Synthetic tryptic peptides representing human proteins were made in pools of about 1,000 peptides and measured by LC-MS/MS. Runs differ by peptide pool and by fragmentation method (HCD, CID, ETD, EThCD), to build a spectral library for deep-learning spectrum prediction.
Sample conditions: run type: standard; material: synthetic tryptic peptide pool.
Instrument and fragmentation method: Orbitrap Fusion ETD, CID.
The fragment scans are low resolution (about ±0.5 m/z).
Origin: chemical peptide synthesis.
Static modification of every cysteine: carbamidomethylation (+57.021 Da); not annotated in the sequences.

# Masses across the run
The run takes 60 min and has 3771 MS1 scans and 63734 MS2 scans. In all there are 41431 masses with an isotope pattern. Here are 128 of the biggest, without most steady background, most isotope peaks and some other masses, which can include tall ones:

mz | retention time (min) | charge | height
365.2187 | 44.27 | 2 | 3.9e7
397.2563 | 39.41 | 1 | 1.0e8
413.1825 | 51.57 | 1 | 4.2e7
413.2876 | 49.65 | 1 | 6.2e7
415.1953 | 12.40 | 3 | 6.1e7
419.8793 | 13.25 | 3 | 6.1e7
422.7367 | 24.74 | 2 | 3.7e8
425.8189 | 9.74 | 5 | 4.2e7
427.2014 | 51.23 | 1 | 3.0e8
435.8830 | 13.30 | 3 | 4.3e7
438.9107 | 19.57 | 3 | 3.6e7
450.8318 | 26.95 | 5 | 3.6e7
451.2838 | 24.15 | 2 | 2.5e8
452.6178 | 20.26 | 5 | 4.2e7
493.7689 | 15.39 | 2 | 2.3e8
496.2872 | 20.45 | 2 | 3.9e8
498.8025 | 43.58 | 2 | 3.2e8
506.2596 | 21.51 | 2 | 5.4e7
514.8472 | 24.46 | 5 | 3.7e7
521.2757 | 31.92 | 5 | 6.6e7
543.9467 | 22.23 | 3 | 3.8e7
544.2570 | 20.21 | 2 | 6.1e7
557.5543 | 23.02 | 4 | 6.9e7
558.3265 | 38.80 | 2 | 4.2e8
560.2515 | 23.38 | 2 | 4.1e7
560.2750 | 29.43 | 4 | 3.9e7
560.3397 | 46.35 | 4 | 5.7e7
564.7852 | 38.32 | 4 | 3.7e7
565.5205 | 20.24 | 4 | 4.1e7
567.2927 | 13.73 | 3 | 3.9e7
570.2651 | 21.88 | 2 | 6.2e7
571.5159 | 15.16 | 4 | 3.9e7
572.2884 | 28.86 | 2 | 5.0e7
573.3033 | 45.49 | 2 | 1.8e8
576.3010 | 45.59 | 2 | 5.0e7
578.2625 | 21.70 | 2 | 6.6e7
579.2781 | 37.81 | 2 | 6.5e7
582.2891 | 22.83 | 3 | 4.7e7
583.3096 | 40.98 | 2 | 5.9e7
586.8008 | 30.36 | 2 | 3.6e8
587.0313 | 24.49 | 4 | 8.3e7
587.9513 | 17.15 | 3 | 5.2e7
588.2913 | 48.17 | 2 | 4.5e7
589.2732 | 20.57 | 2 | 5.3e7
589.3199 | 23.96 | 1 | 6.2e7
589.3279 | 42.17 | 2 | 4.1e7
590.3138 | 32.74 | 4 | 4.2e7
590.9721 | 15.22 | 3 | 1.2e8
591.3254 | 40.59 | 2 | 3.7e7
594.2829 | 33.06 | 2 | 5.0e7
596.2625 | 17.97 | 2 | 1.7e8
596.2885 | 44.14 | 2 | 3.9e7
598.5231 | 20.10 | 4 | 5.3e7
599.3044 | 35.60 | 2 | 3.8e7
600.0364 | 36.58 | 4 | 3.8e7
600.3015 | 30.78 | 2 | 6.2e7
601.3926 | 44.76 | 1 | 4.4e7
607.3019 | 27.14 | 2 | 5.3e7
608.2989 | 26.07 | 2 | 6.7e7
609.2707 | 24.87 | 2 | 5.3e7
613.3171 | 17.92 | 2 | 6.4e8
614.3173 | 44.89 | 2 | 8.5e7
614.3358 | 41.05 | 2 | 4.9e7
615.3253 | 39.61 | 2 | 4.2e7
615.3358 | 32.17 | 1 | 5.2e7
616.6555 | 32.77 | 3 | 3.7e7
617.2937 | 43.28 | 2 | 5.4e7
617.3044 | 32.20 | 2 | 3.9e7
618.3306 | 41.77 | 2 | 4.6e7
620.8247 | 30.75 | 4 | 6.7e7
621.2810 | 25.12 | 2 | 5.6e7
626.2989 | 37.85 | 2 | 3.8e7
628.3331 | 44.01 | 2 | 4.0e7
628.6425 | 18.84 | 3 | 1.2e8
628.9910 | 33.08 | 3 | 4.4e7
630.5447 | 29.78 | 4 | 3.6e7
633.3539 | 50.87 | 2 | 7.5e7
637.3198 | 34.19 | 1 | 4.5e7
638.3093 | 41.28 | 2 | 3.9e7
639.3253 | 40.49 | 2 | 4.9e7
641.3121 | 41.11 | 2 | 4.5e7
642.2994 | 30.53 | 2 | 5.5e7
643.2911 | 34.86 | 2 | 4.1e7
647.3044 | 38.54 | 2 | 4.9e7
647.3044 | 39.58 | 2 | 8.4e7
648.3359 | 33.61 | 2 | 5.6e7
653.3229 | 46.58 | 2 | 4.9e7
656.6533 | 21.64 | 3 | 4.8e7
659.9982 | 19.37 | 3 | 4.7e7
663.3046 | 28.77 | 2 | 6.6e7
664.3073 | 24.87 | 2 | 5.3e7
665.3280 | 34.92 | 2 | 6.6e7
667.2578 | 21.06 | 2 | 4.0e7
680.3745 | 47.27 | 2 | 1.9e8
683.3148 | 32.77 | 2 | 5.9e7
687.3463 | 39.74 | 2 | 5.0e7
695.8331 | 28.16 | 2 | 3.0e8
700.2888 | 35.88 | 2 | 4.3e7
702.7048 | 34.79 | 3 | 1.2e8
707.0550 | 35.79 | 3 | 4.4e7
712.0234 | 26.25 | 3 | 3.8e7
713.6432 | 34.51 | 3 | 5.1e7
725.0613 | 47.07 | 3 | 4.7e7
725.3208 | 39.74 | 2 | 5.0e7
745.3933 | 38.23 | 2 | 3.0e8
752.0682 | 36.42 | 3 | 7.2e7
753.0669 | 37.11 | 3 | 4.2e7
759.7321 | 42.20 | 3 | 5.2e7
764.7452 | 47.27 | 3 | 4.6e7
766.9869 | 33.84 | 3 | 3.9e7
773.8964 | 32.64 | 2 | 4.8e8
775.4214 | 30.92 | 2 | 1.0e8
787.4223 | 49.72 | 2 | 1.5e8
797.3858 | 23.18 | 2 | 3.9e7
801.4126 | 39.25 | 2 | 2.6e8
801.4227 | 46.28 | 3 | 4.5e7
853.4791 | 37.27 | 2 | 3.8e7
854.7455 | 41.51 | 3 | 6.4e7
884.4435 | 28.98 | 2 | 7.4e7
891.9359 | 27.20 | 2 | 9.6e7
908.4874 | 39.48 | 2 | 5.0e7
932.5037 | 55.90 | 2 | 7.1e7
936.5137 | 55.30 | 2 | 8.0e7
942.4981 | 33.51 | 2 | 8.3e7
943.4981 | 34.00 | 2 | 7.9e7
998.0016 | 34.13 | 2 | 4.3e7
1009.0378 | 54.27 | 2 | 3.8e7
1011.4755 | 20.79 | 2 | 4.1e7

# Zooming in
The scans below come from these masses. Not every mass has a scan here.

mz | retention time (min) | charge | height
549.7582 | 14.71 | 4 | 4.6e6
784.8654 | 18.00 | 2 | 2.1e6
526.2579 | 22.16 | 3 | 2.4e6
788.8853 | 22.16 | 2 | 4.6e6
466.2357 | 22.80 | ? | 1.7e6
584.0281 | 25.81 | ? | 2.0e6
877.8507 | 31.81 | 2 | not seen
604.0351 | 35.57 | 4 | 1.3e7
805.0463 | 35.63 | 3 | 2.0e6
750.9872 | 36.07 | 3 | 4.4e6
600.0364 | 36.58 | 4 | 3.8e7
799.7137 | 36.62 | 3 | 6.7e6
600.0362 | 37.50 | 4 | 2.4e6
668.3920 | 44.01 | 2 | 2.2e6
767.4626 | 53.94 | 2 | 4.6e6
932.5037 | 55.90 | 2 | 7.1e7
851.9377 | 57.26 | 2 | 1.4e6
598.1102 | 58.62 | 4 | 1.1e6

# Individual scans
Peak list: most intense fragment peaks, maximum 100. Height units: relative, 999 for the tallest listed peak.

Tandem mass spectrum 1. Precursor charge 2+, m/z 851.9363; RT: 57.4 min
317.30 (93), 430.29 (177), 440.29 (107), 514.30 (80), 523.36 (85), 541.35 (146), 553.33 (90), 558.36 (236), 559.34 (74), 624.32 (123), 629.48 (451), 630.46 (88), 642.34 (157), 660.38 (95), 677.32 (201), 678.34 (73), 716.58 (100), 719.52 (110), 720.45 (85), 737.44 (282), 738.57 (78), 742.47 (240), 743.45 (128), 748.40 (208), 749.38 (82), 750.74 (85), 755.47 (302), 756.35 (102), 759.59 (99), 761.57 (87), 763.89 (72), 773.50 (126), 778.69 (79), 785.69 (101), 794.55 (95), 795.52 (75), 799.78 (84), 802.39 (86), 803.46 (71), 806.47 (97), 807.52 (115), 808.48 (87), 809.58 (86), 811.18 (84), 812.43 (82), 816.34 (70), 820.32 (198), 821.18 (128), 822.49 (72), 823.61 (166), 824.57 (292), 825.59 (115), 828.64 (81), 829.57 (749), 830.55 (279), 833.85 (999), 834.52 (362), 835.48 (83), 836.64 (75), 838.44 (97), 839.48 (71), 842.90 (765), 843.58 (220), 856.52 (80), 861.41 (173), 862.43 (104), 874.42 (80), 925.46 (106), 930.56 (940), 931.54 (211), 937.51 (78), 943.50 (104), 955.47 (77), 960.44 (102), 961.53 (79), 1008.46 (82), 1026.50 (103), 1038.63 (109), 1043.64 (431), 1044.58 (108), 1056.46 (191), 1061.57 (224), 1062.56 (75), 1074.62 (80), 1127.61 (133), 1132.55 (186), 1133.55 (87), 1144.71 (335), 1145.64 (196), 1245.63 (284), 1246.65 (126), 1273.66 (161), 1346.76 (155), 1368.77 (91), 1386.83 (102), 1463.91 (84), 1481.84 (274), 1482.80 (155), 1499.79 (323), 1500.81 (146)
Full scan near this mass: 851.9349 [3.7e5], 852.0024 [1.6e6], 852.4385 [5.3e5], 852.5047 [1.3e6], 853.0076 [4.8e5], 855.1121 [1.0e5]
Peptide matches:
  EEAQLATVLAYALSSH, 99%
Annotation:
- a4, 430.29
- y5, 514.30
- b5-H2O, 553.33
- b6-H2O, 624.32
- b6, 642.34
- y6, 677.32
- y6 isotope, 678.34
- y7, 748.40
- y7 isotope, 749.38
- parent-H2O++, 842.90
- y8, 861.41
- y8 isotope, 862.43
- b9-H2O, 937.51
- b9, 955.47
- y9, 960.44
- y9 isotope, 961.53
- b10-H2O, 1008.46
- b10, 1026.50
- y10, 1061.57
- y10 isotope, 1062.56
- y11, 1132.55
- y11 isotope, 1133.55
- y12, 1245.63
- y12 isotope, 1246.65

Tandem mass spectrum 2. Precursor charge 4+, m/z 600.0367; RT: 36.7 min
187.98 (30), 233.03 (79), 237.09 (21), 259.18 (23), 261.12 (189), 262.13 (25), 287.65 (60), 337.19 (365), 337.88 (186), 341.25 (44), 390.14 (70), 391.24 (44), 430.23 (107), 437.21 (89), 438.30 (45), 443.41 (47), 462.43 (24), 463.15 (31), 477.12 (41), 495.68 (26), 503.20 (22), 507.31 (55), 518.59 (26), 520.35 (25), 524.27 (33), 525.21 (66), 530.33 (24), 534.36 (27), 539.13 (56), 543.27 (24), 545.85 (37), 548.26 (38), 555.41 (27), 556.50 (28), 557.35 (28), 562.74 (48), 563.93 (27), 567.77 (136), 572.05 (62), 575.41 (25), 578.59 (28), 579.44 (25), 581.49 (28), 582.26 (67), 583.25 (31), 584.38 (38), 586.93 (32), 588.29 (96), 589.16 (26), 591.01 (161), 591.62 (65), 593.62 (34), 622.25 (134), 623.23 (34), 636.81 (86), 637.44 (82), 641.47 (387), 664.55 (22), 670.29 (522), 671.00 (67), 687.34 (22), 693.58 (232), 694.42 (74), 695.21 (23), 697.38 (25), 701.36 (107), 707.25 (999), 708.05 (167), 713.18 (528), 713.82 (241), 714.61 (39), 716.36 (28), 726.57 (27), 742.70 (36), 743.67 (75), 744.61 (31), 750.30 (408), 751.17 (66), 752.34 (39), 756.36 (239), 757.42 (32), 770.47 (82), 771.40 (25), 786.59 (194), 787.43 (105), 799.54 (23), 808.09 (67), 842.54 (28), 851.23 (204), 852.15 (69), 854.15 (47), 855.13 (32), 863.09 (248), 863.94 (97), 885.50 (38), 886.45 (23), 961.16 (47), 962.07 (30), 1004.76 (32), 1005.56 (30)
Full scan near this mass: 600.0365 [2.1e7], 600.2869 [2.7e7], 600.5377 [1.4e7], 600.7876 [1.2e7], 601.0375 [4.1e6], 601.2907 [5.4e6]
Peptide matches:
  MEESGYESVLCVKPDVHVYR, 99%
Annotation:
- b2, 261.12
- y5++, 337.19
- b3, 390.14
- y3, 437.21
- b4, 477.12
- y14+++, 567.77
- y15+++, 622.25
- y10++, 636.81
- y16+++, 641.47
- y17+++, 670.29
- y11++, 693.58
- y18+++, 713.18
- y6-H2O, 770.47
- y13++, 786.59
- y14++, 851.23
- b15++, 863.09
- y7, 885.50
- y7 isotope, 886.45

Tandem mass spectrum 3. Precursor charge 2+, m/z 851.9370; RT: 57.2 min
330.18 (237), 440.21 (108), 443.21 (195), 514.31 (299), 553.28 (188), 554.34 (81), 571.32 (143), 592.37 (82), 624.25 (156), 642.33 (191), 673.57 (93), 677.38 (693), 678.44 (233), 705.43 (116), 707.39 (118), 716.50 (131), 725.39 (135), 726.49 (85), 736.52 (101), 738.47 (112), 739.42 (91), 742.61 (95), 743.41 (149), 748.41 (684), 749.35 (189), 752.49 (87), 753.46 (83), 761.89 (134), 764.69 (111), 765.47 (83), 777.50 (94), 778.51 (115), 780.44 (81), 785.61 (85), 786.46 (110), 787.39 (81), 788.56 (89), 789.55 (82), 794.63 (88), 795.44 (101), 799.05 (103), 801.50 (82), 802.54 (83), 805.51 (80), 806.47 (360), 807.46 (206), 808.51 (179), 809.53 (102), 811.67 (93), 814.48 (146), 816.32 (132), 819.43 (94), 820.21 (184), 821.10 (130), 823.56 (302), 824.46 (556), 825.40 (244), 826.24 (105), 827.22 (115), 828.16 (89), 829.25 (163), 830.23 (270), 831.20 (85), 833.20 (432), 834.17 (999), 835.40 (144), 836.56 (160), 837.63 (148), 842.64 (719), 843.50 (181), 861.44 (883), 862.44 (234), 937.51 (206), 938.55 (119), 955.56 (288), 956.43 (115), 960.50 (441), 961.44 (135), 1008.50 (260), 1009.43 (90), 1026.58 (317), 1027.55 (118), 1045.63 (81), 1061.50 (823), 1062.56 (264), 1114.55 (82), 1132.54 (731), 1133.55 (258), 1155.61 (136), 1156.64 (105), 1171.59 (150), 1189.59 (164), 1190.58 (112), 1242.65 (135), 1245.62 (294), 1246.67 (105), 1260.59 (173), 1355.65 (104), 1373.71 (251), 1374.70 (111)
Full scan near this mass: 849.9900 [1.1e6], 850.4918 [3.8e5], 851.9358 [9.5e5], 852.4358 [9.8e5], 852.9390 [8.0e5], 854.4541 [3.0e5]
The same precursor as scan 1 and at about the same time. The peaks in common include scan 1's y5, y6, y7, y8, y9, y10, y11 and y12.
Peptide matches:
  EEAQLATVLAYALSSH, 99%
Annotation:
- y3 or b3, 330.18
- b4-H2O, 440.21
- y4, 443.21
- y5, 514.31
- b5-H2O, 553.28
- b5, 571.32
- b6-H2O, 624.25
- b6, 642.33
- y6, 677.38
- y6 isotope, 678.44
- b7-H2O, 725.39
- b7, 743.41
- y7, 748.41
- y7 isotope, 749.35
- b8-H2O, 824.46
- y8, 861.44
- y8 isotope, 862.44
- b9-H2O, 937.51
- b9, 955.56
- b9 isotope, 956.43
- y9, 960.50
- y9 isotope, 961.44
- b10, 1026.58
- b10 isotope, 1027.55
- y10, 1061.50
- y10 isotope, 1062.56
- y11, 1132.54
- y11 isotope, 1133.55
- b11-H2O, 1171.59
- b11, 1189.59
- b11 isotope, 1190.58
- b12-H2O, 1242.65
- y12, 1245.62
- y12 isotope, 1246.67
- b12, 1260.59
- y13 or b13, 1373.71

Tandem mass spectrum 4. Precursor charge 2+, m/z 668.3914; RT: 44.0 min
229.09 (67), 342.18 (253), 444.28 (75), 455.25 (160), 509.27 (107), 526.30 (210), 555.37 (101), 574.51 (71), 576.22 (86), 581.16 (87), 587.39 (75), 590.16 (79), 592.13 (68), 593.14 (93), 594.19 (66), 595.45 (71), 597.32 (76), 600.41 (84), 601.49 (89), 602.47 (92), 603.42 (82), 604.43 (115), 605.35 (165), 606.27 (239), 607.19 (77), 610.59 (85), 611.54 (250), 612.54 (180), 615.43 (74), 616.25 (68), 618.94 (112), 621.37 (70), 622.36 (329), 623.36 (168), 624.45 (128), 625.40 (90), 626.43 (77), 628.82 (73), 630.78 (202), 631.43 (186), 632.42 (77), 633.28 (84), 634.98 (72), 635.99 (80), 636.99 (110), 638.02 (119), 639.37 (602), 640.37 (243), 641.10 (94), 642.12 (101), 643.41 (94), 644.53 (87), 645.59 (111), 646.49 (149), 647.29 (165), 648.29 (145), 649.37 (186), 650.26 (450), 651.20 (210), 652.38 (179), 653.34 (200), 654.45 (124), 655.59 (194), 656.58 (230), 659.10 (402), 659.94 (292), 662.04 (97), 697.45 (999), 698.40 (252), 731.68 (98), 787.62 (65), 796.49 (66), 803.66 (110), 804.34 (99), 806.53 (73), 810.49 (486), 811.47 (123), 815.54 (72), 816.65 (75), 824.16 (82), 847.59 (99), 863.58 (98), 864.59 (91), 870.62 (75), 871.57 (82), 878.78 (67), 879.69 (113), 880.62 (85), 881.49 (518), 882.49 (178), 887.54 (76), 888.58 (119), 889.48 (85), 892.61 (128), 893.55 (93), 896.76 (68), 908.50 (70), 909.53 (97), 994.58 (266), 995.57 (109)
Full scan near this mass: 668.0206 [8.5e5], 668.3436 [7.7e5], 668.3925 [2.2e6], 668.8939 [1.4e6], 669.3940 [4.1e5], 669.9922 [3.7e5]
Peptide matches:
  NNLLALPRPSALG, 99%
Annotation:
- b2, 229.09
- b3, 342.18
- y5, 444.28
- b4, 455.25
- b5-NH3, 509.27
- b5, 526.30
- y6, 600.41
- b6-H2O, 621.37
- b6-NH3, 622.36
- b6-NH3 isotope, 623.36
- b6, 639.37
- b6 isotope, 640.37
- parent-H2O++, 659.10
- y7, 697.45
- y7 isotope, 698.40
- y8, 810.49
- y8 isotope, 811.47
- y9, 881.49
- y9 isotope, 882.49
- b8, 892.61
- b8 isotope, 893.55
- y10, 994.58
- y10 isotope, 995.57

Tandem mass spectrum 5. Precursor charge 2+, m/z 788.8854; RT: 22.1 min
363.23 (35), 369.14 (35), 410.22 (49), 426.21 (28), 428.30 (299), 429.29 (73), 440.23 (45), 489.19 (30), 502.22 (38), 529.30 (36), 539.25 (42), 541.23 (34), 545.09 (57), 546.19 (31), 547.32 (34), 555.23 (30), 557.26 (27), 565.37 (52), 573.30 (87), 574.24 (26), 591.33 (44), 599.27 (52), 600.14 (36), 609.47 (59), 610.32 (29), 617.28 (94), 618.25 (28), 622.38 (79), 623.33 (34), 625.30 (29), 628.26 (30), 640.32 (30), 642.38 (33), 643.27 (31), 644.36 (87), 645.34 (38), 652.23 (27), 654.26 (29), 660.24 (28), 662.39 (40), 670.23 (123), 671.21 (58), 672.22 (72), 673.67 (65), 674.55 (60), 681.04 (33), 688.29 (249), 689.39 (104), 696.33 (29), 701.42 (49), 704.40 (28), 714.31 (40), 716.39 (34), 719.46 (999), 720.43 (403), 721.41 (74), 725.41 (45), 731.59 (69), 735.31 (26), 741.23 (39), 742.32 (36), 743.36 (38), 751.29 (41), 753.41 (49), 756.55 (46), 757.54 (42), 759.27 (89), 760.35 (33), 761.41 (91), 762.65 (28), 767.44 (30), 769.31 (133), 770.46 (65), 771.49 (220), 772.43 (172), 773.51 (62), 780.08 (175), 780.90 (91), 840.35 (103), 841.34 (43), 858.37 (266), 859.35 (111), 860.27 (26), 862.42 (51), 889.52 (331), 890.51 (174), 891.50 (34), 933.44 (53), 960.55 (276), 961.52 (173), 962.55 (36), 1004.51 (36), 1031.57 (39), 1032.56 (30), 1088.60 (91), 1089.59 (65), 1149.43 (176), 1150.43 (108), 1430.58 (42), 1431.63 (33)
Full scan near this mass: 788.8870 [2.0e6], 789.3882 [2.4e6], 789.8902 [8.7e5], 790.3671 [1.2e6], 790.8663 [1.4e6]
Peptide matches:
  DDEEGAAVAPGHPLAK, 99%
Annotation:
- y4, 428.30
- y4 isotope, 429.29
- b4, 489.19
- b5, 546.19
- y5-H2O, 547.32
- y5, 565.37
- b6-H2O, 599.27
- b6, 617.28
- b6 isotope, 618.25
- y6, 622.38
- y6 isotope, 623.33
- a7, 660.24
- b7-H2O, 670.23
- b7-H2O isotope, 671.21
- b7, 688.29
- b7 isotope, 689.39
- y7-H2O, 701.42
- y7, 719.46
- y7 isotope, 720.43
- b8-H2O, 769.31
- b8-H2O isotope, 770.46
- parent-H2O++, 780.08
- b9-H2O, 840.35
- b9-H2O isotope, 841.34
- b9, 858.37
- b9 isotope, 859.35
- y9, 889.52
- y9 isotope, 890.51
- y10, 960.55
- y10 isotope, 961.52
- y11, 1031.57
- y11 isotope, 1032.56
- y12, 1088.60
- y12 isotope, 1089.59
- b12, 1149.43
- b12 isotope, 1150.43
- b15, 1430.58
- b15 isotope, 1431.63

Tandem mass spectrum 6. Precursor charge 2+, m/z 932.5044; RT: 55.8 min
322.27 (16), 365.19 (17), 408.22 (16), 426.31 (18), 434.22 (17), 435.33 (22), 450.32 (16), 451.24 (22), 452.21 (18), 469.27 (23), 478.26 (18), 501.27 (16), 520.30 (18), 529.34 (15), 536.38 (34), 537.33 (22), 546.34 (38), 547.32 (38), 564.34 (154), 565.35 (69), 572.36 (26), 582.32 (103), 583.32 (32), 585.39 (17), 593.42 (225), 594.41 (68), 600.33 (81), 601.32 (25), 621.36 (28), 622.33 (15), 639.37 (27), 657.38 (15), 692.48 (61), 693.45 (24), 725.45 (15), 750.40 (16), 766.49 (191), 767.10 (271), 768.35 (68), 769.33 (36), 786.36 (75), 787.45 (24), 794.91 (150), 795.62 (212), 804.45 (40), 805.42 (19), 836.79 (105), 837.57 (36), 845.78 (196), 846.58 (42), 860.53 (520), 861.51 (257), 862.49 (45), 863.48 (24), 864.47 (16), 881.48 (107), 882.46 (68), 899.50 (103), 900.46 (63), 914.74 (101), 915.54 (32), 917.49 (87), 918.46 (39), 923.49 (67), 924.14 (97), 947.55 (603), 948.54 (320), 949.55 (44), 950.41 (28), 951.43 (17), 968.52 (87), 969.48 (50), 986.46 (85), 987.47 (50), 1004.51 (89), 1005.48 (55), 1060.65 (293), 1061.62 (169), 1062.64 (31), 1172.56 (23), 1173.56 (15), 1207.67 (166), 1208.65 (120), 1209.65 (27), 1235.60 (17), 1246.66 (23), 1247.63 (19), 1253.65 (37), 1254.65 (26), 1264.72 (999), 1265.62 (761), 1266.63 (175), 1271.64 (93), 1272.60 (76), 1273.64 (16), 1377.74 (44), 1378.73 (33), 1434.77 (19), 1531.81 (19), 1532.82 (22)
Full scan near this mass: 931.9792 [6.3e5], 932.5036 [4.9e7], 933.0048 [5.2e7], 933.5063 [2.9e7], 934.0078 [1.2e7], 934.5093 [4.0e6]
Peptide matches:
  SSTGPGIGFLSPAVGTLFR, 99%
Annotation:
- y3, 435.33
- b6-H2O, 469.27
- y4, 536.38
- a7, 572.36
- b7-H2O, 582.32
- y5, 593.42
- y5 isotope, 594.41
- b7, 600.33
- b7 isotope, 601.32
- b8-H2O, 639.37
- b8, 657.38
- y6, 692.48
- y6 isotope, 693.45
- y15++, 766.49
- b9-H2O, 786.36
- b9-H2O isotope, 787.45
- y16++, 794.91
- b9, 804.45
- b9 isotope, 805.42
- y17++, 845.78
- y8, 860.53
- y8 isotope, 861.51
- b10-H2O, 899.50
- b10-H2O isotope, 900.46
- b10, 917.49
- b10 isotope, 918.46
- parent-H2O++, 923.49
- y9, 947.55
- y9 isotope, 948.54
- b11-H2O, 986.46
- b11-H2O isotope, 987.47
- b11, 1004.51
- b11 isotope, 1005.48
- y10, 1060.65
- y10 isotope, 1061.62
- b13, 1172.56
- b13 isotope, 1173.56
- y11, 1207.67
- y11 isotope, 1208.65
- y12-H2O, 1246.66
- b14-H2O, 1253.65
- b14-H2O isotope, 1254.65
- y12, 1264.72
- y12 isotope, 1265.62
- b14, 1271.64
- b14 isotope, 1272.60
- y13, 1377.74
- y13 isotope, 1378.73

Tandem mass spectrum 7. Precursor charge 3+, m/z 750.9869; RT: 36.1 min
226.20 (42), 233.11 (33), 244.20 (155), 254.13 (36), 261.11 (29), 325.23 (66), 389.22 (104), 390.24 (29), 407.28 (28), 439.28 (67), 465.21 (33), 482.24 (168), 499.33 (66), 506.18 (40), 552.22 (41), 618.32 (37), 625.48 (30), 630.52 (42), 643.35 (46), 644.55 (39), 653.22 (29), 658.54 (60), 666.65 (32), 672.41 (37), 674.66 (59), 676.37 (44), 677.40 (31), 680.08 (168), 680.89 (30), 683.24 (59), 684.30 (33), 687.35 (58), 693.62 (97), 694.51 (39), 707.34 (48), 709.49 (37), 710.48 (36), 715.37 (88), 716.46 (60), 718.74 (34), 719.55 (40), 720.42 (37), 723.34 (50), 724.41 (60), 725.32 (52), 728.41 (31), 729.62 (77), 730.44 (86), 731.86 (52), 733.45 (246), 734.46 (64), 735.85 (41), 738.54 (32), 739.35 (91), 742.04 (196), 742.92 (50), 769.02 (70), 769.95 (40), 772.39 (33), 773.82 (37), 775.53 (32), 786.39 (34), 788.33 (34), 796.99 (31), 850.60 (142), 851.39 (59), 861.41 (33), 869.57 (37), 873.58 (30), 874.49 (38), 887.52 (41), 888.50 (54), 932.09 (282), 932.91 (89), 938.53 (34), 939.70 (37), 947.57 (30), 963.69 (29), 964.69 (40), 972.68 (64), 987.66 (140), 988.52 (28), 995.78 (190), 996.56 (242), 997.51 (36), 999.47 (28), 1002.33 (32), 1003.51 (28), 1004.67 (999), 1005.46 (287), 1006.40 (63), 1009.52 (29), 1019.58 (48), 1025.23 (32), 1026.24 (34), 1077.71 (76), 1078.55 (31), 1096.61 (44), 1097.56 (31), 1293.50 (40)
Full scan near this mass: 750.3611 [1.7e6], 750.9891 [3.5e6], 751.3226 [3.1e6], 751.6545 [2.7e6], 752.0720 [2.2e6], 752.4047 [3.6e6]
Peptide matches:
  PYQYYATDCLDAFHM(ox)DPK, 99%
Annotation:
- y2, 244.20
- b2, 261.11
- b3, 389.22
- b3 isotope, 390.24
- y4, 506.18
- b4, 552.22
- y5, 643.35
- b5, 715.37
- y12++, 733.45
- b6, 786.39
- y14++, 850.60
- y7, 861.41
- b7, 887.52
- y15++, 932.09
- b8, 1002.33
- b16++, 1004.67

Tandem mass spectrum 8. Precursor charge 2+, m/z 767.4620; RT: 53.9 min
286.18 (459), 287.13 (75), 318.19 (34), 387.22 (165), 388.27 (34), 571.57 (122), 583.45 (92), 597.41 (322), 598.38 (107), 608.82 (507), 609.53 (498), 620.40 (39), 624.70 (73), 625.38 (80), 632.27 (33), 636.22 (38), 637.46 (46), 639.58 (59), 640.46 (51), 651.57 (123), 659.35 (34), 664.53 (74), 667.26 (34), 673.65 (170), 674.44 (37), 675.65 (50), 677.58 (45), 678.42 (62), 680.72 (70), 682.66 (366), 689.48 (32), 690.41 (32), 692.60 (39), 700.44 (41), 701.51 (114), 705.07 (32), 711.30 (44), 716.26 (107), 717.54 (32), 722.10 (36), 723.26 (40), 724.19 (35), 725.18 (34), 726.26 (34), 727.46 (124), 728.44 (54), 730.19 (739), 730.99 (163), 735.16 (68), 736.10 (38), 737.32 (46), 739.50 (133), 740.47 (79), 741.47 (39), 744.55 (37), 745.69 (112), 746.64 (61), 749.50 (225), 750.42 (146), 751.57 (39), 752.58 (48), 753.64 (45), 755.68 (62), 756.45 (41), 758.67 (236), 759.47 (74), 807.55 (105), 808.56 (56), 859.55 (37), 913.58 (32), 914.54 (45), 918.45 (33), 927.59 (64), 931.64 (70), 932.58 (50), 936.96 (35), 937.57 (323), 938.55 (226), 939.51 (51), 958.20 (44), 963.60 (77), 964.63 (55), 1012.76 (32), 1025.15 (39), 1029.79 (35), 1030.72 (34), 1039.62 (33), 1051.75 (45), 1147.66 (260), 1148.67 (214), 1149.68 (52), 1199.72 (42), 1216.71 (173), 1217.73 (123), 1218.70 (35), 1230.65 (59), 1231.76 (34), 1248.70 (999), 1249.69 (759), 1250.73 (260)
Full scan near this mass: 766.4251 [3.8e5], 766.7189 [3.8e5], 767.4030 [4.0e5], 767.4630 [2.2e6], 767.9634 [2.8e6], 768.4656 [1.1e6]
Peptide matches:
  GLFPGVRPLPITPIG, 99%
Annotation:
- y3, 286.18
- b3, 318.19
- y4, 387.22
- y4 isotope, 388.27
- y6, 597.41
- y6 isotope, 598.38
- y12++, 608.82
- b13++ or y13-H2O++, 673.65
- y13++, 682.66
- b7, 727.46
- b7 isotope, 728.44
- b14++ or y14-H2O++, 730.19
- parent-H2O++, 758.67
- y8, 807.55
- y8 isotope, 808.56
- b9, 937.57
- b9 isotope, 938.55
- y9, 963.60
- y9 isotope, 964.63
- b11, 1147.66
- b11 isotope, 1148.67
- y12-NH3, 1199.72
- y12, 1216.71
- y12 isotope, 1217.73
- b12-H2O, 1230.65
- b12, 1248.70
- b12 isotope, 1249.69

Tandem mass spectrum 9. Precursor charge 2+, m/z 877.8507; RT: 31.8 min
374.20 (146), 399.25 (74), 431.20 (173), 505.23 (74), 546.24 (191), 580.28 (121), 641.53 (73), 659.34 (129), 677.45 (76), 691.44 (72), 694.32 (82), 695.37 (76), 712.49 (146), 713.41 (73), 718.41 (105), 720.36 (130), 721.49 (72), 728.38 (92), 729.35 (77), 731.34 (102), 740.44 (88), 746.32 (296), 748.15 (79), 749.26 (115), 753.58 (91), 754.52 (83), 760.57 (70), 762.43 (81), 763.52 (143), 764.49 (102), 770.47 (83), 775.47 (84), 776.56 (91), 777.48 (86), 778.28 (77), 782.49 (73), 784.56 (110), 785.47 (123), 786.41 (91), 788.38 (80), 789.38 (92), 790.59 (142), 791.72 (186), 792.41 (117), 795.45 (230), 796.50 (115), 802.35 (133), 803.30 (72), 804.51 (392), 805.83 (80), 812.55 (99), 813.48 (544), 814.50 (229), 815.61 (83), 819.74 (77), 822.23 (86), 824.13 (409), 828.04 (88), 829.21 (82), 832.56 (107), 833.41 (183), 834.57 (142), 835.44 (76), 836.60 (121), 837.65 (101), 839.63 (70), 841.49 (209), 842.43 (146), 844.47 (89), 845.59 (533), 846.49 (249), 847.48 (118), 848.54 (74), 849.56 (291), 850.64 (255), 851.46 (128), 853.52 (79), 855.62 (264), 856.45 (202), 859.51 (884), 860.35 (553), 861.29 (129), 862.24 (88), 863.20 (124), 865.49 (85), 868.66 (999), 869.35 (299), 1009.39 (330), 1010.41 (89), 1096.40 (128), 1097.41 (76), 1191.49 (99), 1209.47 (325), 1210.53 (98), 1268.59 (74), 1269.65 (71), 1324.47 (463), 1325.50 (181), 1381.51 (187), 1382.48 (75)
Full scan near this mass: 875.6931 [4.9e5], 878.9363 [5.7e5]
Peptide matches:
  ATFGCHDGYSLDGPEE, 99%
Annotation:
- y3, 374.20
- y4, 431.20
- b9++, 505.23
- y5, 546.24
- y6, 659.34
- y13++, 718.41
- y7, 746.32
- b7, 789.38
- b15++, 804.51
- parent-H2O++, 868.66
- b9, 1009.39
- b9 isotope, 1010.41
- b10, 1096.40
- b10 isotope, 1097.41
- b11-H2O, 1191.49
- b11, 1209.47
- b11 isotope, 1210.53
- b12, 1324.47
- b12 isotope, 1325.50
- b13, 1381.51
- b13 isotope, 1382.48

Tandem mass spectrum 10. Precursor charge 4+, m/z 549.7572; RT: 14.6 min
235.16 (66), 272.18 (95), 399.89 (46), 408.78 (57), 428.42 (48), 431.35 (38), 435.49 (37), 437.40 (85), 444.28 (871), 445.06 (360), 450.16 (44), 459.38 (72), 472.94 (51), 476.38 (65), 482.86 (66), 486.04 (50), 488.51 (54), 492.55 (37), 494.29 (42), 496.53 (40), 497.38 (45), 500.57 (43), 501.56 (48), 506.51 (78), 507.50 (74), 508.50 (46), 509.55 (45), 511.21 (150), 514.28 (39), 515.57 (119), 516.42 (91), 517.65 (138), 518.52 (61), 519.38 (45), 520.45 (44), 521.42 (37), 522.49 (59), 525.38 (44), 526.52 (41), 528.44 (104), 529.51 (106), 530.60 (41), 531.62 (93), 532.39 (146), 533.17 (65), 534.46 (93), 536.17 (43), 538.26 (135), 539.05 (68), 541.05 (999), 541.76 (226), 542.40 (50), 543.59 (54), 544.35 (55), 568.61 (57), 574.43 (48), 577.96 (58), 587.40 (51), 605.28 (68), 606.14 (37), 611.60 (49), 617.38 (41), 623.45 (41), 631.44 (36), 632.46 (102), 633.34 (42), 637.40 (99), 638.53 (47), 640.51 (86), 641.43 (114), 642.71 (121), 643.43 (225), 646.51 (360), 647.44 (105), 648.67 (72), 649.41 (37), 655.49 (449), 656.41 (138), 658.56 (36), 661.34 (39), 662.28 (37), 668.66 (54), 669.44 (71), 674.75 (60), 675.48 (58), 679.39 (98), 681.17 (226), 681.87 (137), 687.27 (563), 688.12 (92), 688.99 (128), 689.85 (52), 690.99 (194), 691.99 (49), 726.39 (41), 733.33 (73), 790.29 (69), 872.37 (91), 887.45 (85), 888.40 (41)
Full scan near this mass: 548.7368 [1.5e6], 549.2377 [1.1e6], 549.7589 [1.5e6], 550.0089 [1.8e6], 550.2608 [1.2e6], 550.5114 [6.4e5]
Peptide matches:
  HPETLTHTASPHPGGAEEGDR, 99%
Annotation:
- b2, 235.16
- y2-H2O, 272.18
- y9++, 444.28
- b10-H2O++, 529.51
- b10++, 538.26
- y5, 605.28
- y13++, 640.51
- b12-H2O++, 646.51
- b12++, 655.49
- b6, 679.39
- y20+++, 687.27
- y14++, 690.99
- y7, 733.33
- y8, 790.29
- y9, 887.45
- y9 isotope, 888.40

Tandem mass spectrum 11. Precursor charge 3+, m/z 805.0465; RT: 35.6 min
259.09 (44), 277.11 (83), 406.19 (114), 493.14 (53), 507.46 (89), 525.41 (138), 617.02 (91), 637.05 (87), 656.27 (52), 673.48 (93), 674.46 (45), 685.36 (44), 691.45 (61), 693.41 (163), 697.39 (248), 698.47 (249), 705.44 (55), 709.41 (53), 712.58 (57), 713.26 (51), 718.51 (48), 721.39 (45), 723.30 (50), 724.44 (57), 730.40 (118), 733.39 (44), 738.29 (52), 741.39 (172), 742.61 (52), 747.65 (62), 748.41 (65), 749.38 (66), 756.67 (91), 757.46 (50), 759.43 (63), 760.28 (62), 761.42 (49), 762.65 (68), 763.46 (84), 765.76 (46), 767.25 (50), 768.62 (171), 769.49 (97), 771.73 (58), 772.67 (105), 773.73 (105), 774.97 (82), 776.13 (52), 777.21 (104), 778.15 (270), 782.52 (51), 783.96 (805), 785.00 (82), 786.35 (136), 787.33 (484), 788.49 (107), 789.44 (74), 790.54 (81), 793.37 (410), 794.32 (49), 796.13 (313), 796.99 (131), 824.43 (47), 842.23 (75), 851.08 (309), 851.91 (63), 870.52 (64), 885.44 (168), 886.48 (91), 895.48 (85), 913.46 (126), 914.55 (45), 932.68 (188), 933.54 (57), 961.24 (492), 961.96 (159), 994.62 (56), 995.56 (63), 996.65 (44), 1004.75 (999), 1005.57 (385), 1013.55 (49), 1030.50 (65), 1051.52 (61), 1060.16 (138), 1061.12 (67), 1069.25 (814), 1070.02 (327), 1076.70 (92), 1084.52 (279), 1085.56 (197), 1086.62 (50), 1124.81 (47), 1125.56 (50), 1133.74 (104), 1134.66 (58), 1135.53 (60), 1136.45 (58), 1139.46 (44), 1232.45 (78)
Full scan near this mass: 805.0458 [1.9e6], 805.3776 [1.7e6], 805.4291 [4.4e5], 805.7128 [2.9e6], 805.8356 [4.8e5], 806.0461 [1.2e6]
Compared with scan 2, the neutral mass is about 16.00 Da heavier. The peaks in common include that scan's y7, y10++, y11++, y13++ and y14++. Shifted by that mass: scan 2's b2 to 277.11, b3 to 406.19, b4 to 493.14.
Peptide matches:
  M(ox)EESGYESVLCVKPDVHVYR, 99%
Annotation:
- b2-H2O, 259.09
- b2, 277.11
- b3, 406.19
- b4, 493.14
- y8++, 507.46
- y10++, 637.05
- y5, 673.48
- y5 isotope, 674.46
- y11++, 693.41
- b6, 713.26
- y13++, 786.35
- y14++, 851.08
- y7, 885.44
- y7 isotope, 886.48
- y15++, 932.68
- y16++, 961.24
- y17++, 1004.75
- y8, 1013.55
- y18-H2O++, 1060.16
- y18++, 1069.25
- y19++, 1133.74

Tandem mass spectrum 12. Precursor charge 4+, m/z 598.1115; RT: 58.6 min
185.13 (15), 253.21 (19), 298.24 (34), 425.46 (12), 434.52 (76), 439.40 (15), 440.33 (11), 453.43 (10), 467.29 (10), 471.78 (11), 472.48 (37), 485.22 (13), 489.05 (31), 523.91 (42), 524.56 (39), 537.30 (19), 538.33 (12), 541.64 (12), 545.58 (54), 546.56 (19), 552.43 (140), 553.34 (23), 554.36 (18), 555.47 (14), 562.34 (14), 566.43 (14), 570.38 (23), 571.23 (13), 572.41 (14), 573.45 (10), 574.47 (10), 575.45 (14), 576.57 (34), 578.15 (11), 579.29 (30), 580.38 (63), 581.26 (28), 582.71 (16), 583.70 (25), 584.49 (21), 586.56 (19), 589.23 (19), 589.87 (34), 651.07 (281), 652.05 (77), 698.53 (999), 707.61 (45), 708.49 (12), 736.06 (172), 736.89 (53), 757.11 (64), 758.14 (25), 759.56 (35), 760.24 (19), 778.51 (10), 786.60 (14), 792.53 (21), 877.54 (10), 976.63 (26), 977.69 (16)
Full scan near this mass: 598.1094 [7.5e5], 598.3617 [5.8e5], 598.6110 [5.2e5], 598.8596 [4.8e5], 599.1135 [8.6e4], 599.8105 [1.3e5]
Peptide matches:
  LAIPAAKLVVLPYQMLLHAATR, 90%
Annotation:
- b3, 298.24
- b10++, 489.05
- b11++, 545.58
- y11++, 651.07
- y19+++ or y12-H2O++, 698.53
- y12++, 707.61
- y20+++, 736.06
- y13++, 757.11
- y21+++, 759.56
- b10, 976.63
- b10 isotope, 977.69

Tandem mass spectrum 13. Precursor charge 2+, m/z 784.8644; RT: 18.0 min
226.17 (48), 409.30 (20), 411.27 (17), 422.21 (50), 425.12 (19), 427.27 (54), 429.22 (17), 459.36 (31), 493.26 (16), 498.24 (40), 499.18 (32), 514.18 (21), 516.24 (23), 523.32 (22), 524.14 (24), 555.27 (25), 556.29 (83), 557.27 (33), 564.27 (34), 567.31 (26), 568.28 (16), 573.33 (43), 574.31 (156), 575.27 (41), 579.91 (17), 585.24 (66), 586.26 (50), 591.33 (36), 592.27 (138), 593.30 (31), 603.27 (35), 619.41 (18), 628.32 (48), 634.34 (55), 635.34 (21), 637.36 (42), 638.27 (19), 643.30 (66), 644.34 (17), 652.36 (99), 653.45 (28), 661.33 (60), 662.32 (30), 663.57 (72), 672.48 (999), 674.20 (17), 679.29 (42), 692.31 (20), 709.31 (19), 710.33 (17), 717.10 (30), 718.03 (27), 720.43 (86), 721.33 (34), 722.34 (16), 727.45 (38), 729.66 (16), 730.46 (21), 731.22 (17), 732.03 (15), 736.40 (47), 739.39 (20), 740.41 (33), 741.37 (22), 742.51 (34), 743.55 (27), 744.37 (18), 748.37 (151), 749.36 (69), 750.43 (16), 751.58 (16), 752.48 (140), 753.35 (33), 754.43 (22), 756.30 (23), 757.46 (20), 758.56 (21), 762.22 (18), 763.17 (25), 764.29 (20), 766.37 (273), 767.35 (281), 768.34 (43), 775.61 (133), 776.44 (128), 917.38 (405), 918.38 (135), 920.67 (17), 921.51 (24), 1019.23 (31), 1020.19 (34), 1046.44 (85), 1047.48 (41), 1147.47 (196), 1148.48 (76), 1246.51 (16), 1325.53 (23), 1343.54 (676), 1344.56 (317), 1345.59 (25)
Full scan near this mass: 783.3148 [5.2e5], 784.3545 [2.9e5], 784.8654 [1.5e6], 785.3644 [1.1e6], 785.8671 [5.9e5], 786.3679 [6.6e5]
Peptide matches:
  PQPVTEPQQCCPK, 99%
Annotation:
- b4, 422.21
- b5, 523.32
- y4, 564.27
- y9++, 574.31
- b6-H2O, 634.34
- b6, 652.36
- b6 isotope, 653.45
- y11++, 672.48
- y5, 692.31
- y12++, 736.40
- b7, 749.36
- b7 isotope, 750.43
- parent-H2O++, 775.61
- y7, 917.38
- y7 isotope, 918.38
- y8, 1046.44
- y8 isotope, 1047.48
- y9, 1147.47
- b11, 1325.53
- y11, 1343.54
- y11 isotope, 1344.56

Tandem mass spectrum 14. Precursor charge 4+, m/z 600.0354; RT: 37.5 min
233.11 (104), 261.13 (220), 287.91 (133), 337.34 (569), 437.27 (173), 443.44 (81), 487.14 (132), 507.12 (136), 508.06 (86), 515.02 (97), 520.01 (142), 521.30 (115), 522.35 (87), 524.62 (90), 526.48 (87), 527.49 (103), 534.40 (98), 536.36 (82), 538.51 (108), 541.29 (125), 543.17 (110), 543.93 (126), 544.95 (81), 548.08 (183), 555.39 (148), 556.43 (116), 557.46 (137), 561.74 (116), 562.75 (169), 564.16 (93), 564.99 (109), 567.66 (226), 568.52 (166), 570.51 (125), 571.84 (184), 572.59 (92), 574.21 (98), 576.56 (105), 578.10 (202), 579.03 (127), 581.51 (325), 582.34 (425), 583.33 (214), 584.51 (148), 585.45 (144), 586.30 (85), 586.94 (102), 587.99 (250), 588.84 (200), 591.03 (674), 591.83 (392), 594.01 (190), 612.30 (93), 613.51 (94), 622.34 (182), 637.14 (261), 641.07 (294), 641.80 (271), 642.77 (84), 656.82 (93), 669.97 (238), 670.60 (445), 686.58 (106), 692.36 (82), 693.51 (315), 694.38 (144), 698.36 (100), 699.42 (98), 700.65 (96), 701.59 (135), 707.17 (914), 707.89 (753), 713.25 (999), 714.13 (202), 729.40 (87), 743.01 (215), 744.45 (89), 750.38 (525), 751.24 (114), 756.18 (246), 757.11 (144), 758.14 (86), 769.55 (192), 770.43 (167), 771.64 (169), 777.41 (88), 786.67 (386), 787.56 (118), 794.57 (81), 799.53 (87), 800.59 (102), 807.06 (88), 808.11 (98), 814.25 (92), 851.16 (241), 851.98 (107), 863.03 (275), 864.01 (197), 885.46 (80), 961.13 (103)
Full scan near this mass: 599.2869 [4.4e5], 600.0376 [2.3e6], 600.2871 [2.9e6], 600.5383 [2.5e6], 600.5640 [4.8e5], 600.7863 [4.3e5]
The same precursor as scan 2. Recurring here: scan 2's b15++, y3, y5++, y7, y11++, y13++, y14++ and y18+++.
Peptide matches:
  MEESGYESVLCVKPDVHVYR, 99%
Annotation:
- a2, 233.11
- b2, 261.13
- y5++, 337.34
- y3, 437.27
- y4, 574.21
- y11++, 693.51
- y18+++, 713.25
- y12++, 743.01
- y13++, 786.67
- y14++, 851.16
- b15++, 863.03
- y7, 885.46
- y16++, 961.13

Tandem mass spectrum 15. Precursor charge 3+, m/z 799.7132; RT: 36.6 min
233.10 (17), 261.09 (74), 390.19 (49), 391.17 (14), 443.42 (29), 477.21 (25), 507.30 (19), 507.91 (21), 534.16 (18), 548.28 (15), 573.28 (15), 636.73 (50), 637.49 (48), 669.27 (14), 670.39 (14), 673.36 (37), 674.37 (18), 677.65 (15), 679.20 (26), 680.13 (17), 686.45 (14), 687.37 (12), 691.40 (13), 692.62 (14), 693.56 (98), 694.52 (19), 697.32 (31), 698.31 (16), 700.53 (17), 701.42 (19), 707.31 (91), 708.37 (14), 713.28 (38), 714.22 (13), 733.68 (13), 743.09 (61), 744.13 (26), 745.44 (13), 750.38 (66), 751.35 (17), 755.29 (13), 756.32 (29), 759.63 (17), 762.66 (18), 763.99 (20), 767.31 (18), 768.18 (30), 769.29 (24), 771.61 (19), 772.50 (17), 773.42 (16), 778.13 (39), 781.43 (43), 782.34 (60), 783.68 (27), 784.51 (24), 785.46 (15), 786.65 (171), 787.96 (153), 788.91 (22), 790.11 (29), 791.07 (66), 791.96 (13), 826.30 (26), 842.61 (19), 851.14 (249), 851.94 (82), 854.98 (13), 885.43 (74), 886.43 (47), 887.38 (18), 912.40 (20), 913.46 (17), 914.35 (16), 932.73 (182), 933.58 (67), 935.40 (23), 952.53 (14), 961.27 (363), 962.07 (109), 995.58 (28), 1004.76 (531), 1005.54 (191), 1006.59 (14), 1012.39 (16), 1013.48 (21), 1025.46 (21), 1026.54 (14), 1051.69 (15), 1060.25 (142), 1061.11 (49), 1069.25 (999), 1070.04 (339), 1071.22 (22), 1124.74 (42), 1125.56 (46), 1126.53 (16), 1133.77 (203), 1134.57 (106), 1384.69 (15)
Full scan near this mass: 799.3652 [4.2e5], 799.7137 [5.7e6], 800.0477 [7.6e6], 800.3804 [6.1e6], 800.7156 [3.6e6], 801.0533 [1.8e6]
Same neutral mass as scan 2, at another charge and at about the same time. Shared peaks include scan 2's b2, b3, b4, y7, y10++, y11++, y13++ and y14++.
Peptide matches:
  MEESGYESVLCVKPDVHVYR, 99%
Annotation:
- b2, 261.09
- b3, 390.19
- b3 isotope, 391.17
- y7++, 443.42
- b4, 477.21
- y10++, 636.73
- y5, 673.36
- y5 isotope, 674.37
- b6-H2O, 679.20
- y11++, 693.56
- b6, 697.32
- b6 isotope, 698.31
- y12++, 743.09
- y13++, 786.65
- b7, 826.30
- y14++, 851.14
- y7, 885.43
- y7 isotope, 886.43
- b16++, 912.40
- y15++, 932.73
- y16++, 961.27
- y17++, 1004.76
- y8, 1013.48
- y18-H2O++, 1060.25
- y18++, 1069.25
- b10, 1125.56
- b10 isotope, 1126.53
- y19++, 1133.77

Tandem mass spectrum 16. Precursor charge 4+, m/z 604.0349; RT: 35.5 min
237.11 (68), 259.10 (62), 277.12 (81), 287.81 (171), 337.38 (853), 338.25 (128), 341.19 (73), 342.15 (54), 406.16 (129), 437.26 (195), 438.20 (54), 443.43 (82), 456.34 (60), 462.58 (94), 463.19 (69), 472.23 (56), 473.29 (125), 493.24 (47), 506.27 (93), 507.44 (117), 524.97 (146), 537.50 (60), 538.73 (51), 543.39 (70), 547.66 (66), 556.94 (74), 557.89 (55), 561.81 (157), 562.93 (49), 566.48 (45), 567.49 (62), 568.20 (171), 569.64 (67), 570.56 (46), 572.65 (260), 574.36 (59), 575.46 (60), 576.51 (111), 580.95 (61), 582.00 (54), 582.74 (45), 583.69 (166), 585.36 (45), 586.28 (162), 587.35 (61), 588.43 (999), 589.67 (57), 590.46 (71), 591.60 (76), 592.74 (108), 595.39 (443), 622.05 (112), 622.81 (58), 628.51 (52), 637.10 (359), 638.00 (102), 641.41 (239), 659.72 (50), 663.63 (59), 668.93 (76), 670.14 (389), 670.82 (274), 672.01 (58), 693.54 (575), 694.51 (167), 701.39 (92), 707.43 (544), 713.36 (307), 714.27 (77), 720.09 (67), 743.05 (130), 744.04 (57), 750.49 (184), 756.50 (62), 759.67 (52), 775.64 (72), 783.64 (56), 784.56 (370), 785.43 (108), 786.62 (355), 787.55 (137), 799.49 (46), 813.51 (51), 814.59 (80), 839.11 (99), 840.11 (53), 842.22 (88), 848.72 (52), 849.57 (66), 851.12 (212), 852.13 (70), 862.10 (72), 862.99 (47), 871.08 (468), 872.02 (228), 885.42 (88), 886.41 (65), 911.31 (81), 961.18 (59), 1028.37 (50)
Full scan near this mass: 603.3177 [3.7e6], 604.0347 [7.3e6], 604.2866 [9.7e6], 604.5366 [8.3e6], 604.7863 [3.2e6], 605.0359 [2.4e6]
The same neutral mass as scan 11, at another charge and at about the same time. Shared peaks include scan 11's b4, y7, y8++, y10++, y11++, y13++, y14++ and y16++.
Peptide matches:
  M(ox)EESGYESVLCVKPDVHVYR, 99%
Annotation:
- b2-H2O, 259.10
- b2, 277.12
- y4++, 287.81
- y5++, 337.38
- b3, 406.16
- y3, 437.26
- y3 isotope, 438.20
- y7++, 443.43
- b4, 493.24
- y8++, 507.44
- y13+++, 524.97
- y4, 574.36
- y10++, 637.10
- y17+++, 670.14
- y11++, 693.54
- b6 or y18+++, 713.36
- y12++, 743.05
- y13++, 786.62
- b7, 842.22
- y14++, 851.12
- b15++, 871.08
- y7, 885.42
- b8-H2O or b16-H2O++, 911.31
- y16++, 961.18
- b9, 1028.37

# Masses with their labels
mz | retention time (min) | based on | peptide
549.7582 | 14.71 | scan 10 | HPETLTHTASPHPGGAEEGDR
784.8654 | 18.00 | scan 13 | PQPVTEPQQCCPK
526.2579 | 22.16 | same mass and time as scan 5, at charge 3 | DDEEGAAVAPGHPLAK
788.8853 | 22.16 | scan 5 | DDEEGAAVAPGHPLAK
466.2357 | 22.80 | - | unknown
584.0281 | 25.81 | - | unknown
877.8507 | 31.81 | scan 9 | ATFGCHDGYSLDGPEE
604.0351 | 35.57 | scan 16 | M(ox)EESGYESVLCVKPDVHVYR
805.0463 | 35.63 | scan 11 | M(ox)EESGYESVLCVKPDVHVYR
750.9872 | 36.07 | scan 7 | PYQYYATDCLDAFHM(ox)DPK
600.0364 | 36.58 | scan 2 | MEESGYESVLCVKPDVHVYR
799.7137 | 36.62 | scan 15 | MEESGYESVLCVKPDVHVYR
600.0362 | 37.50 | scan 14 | MEESGYESVLCVKPDVHVYR
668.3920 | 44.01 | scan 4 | NNLLALPRPSALG
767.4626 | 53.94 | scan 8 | GLFPGVRPLPITPIG
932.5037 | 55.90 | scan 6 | SSTGPGIGFLSPAVGTLFR
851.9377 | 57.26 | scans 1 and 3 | EEAQLATVLAYALSSH
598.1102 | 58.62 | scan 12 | LAIPAAKLVVLPYQMLLHAATR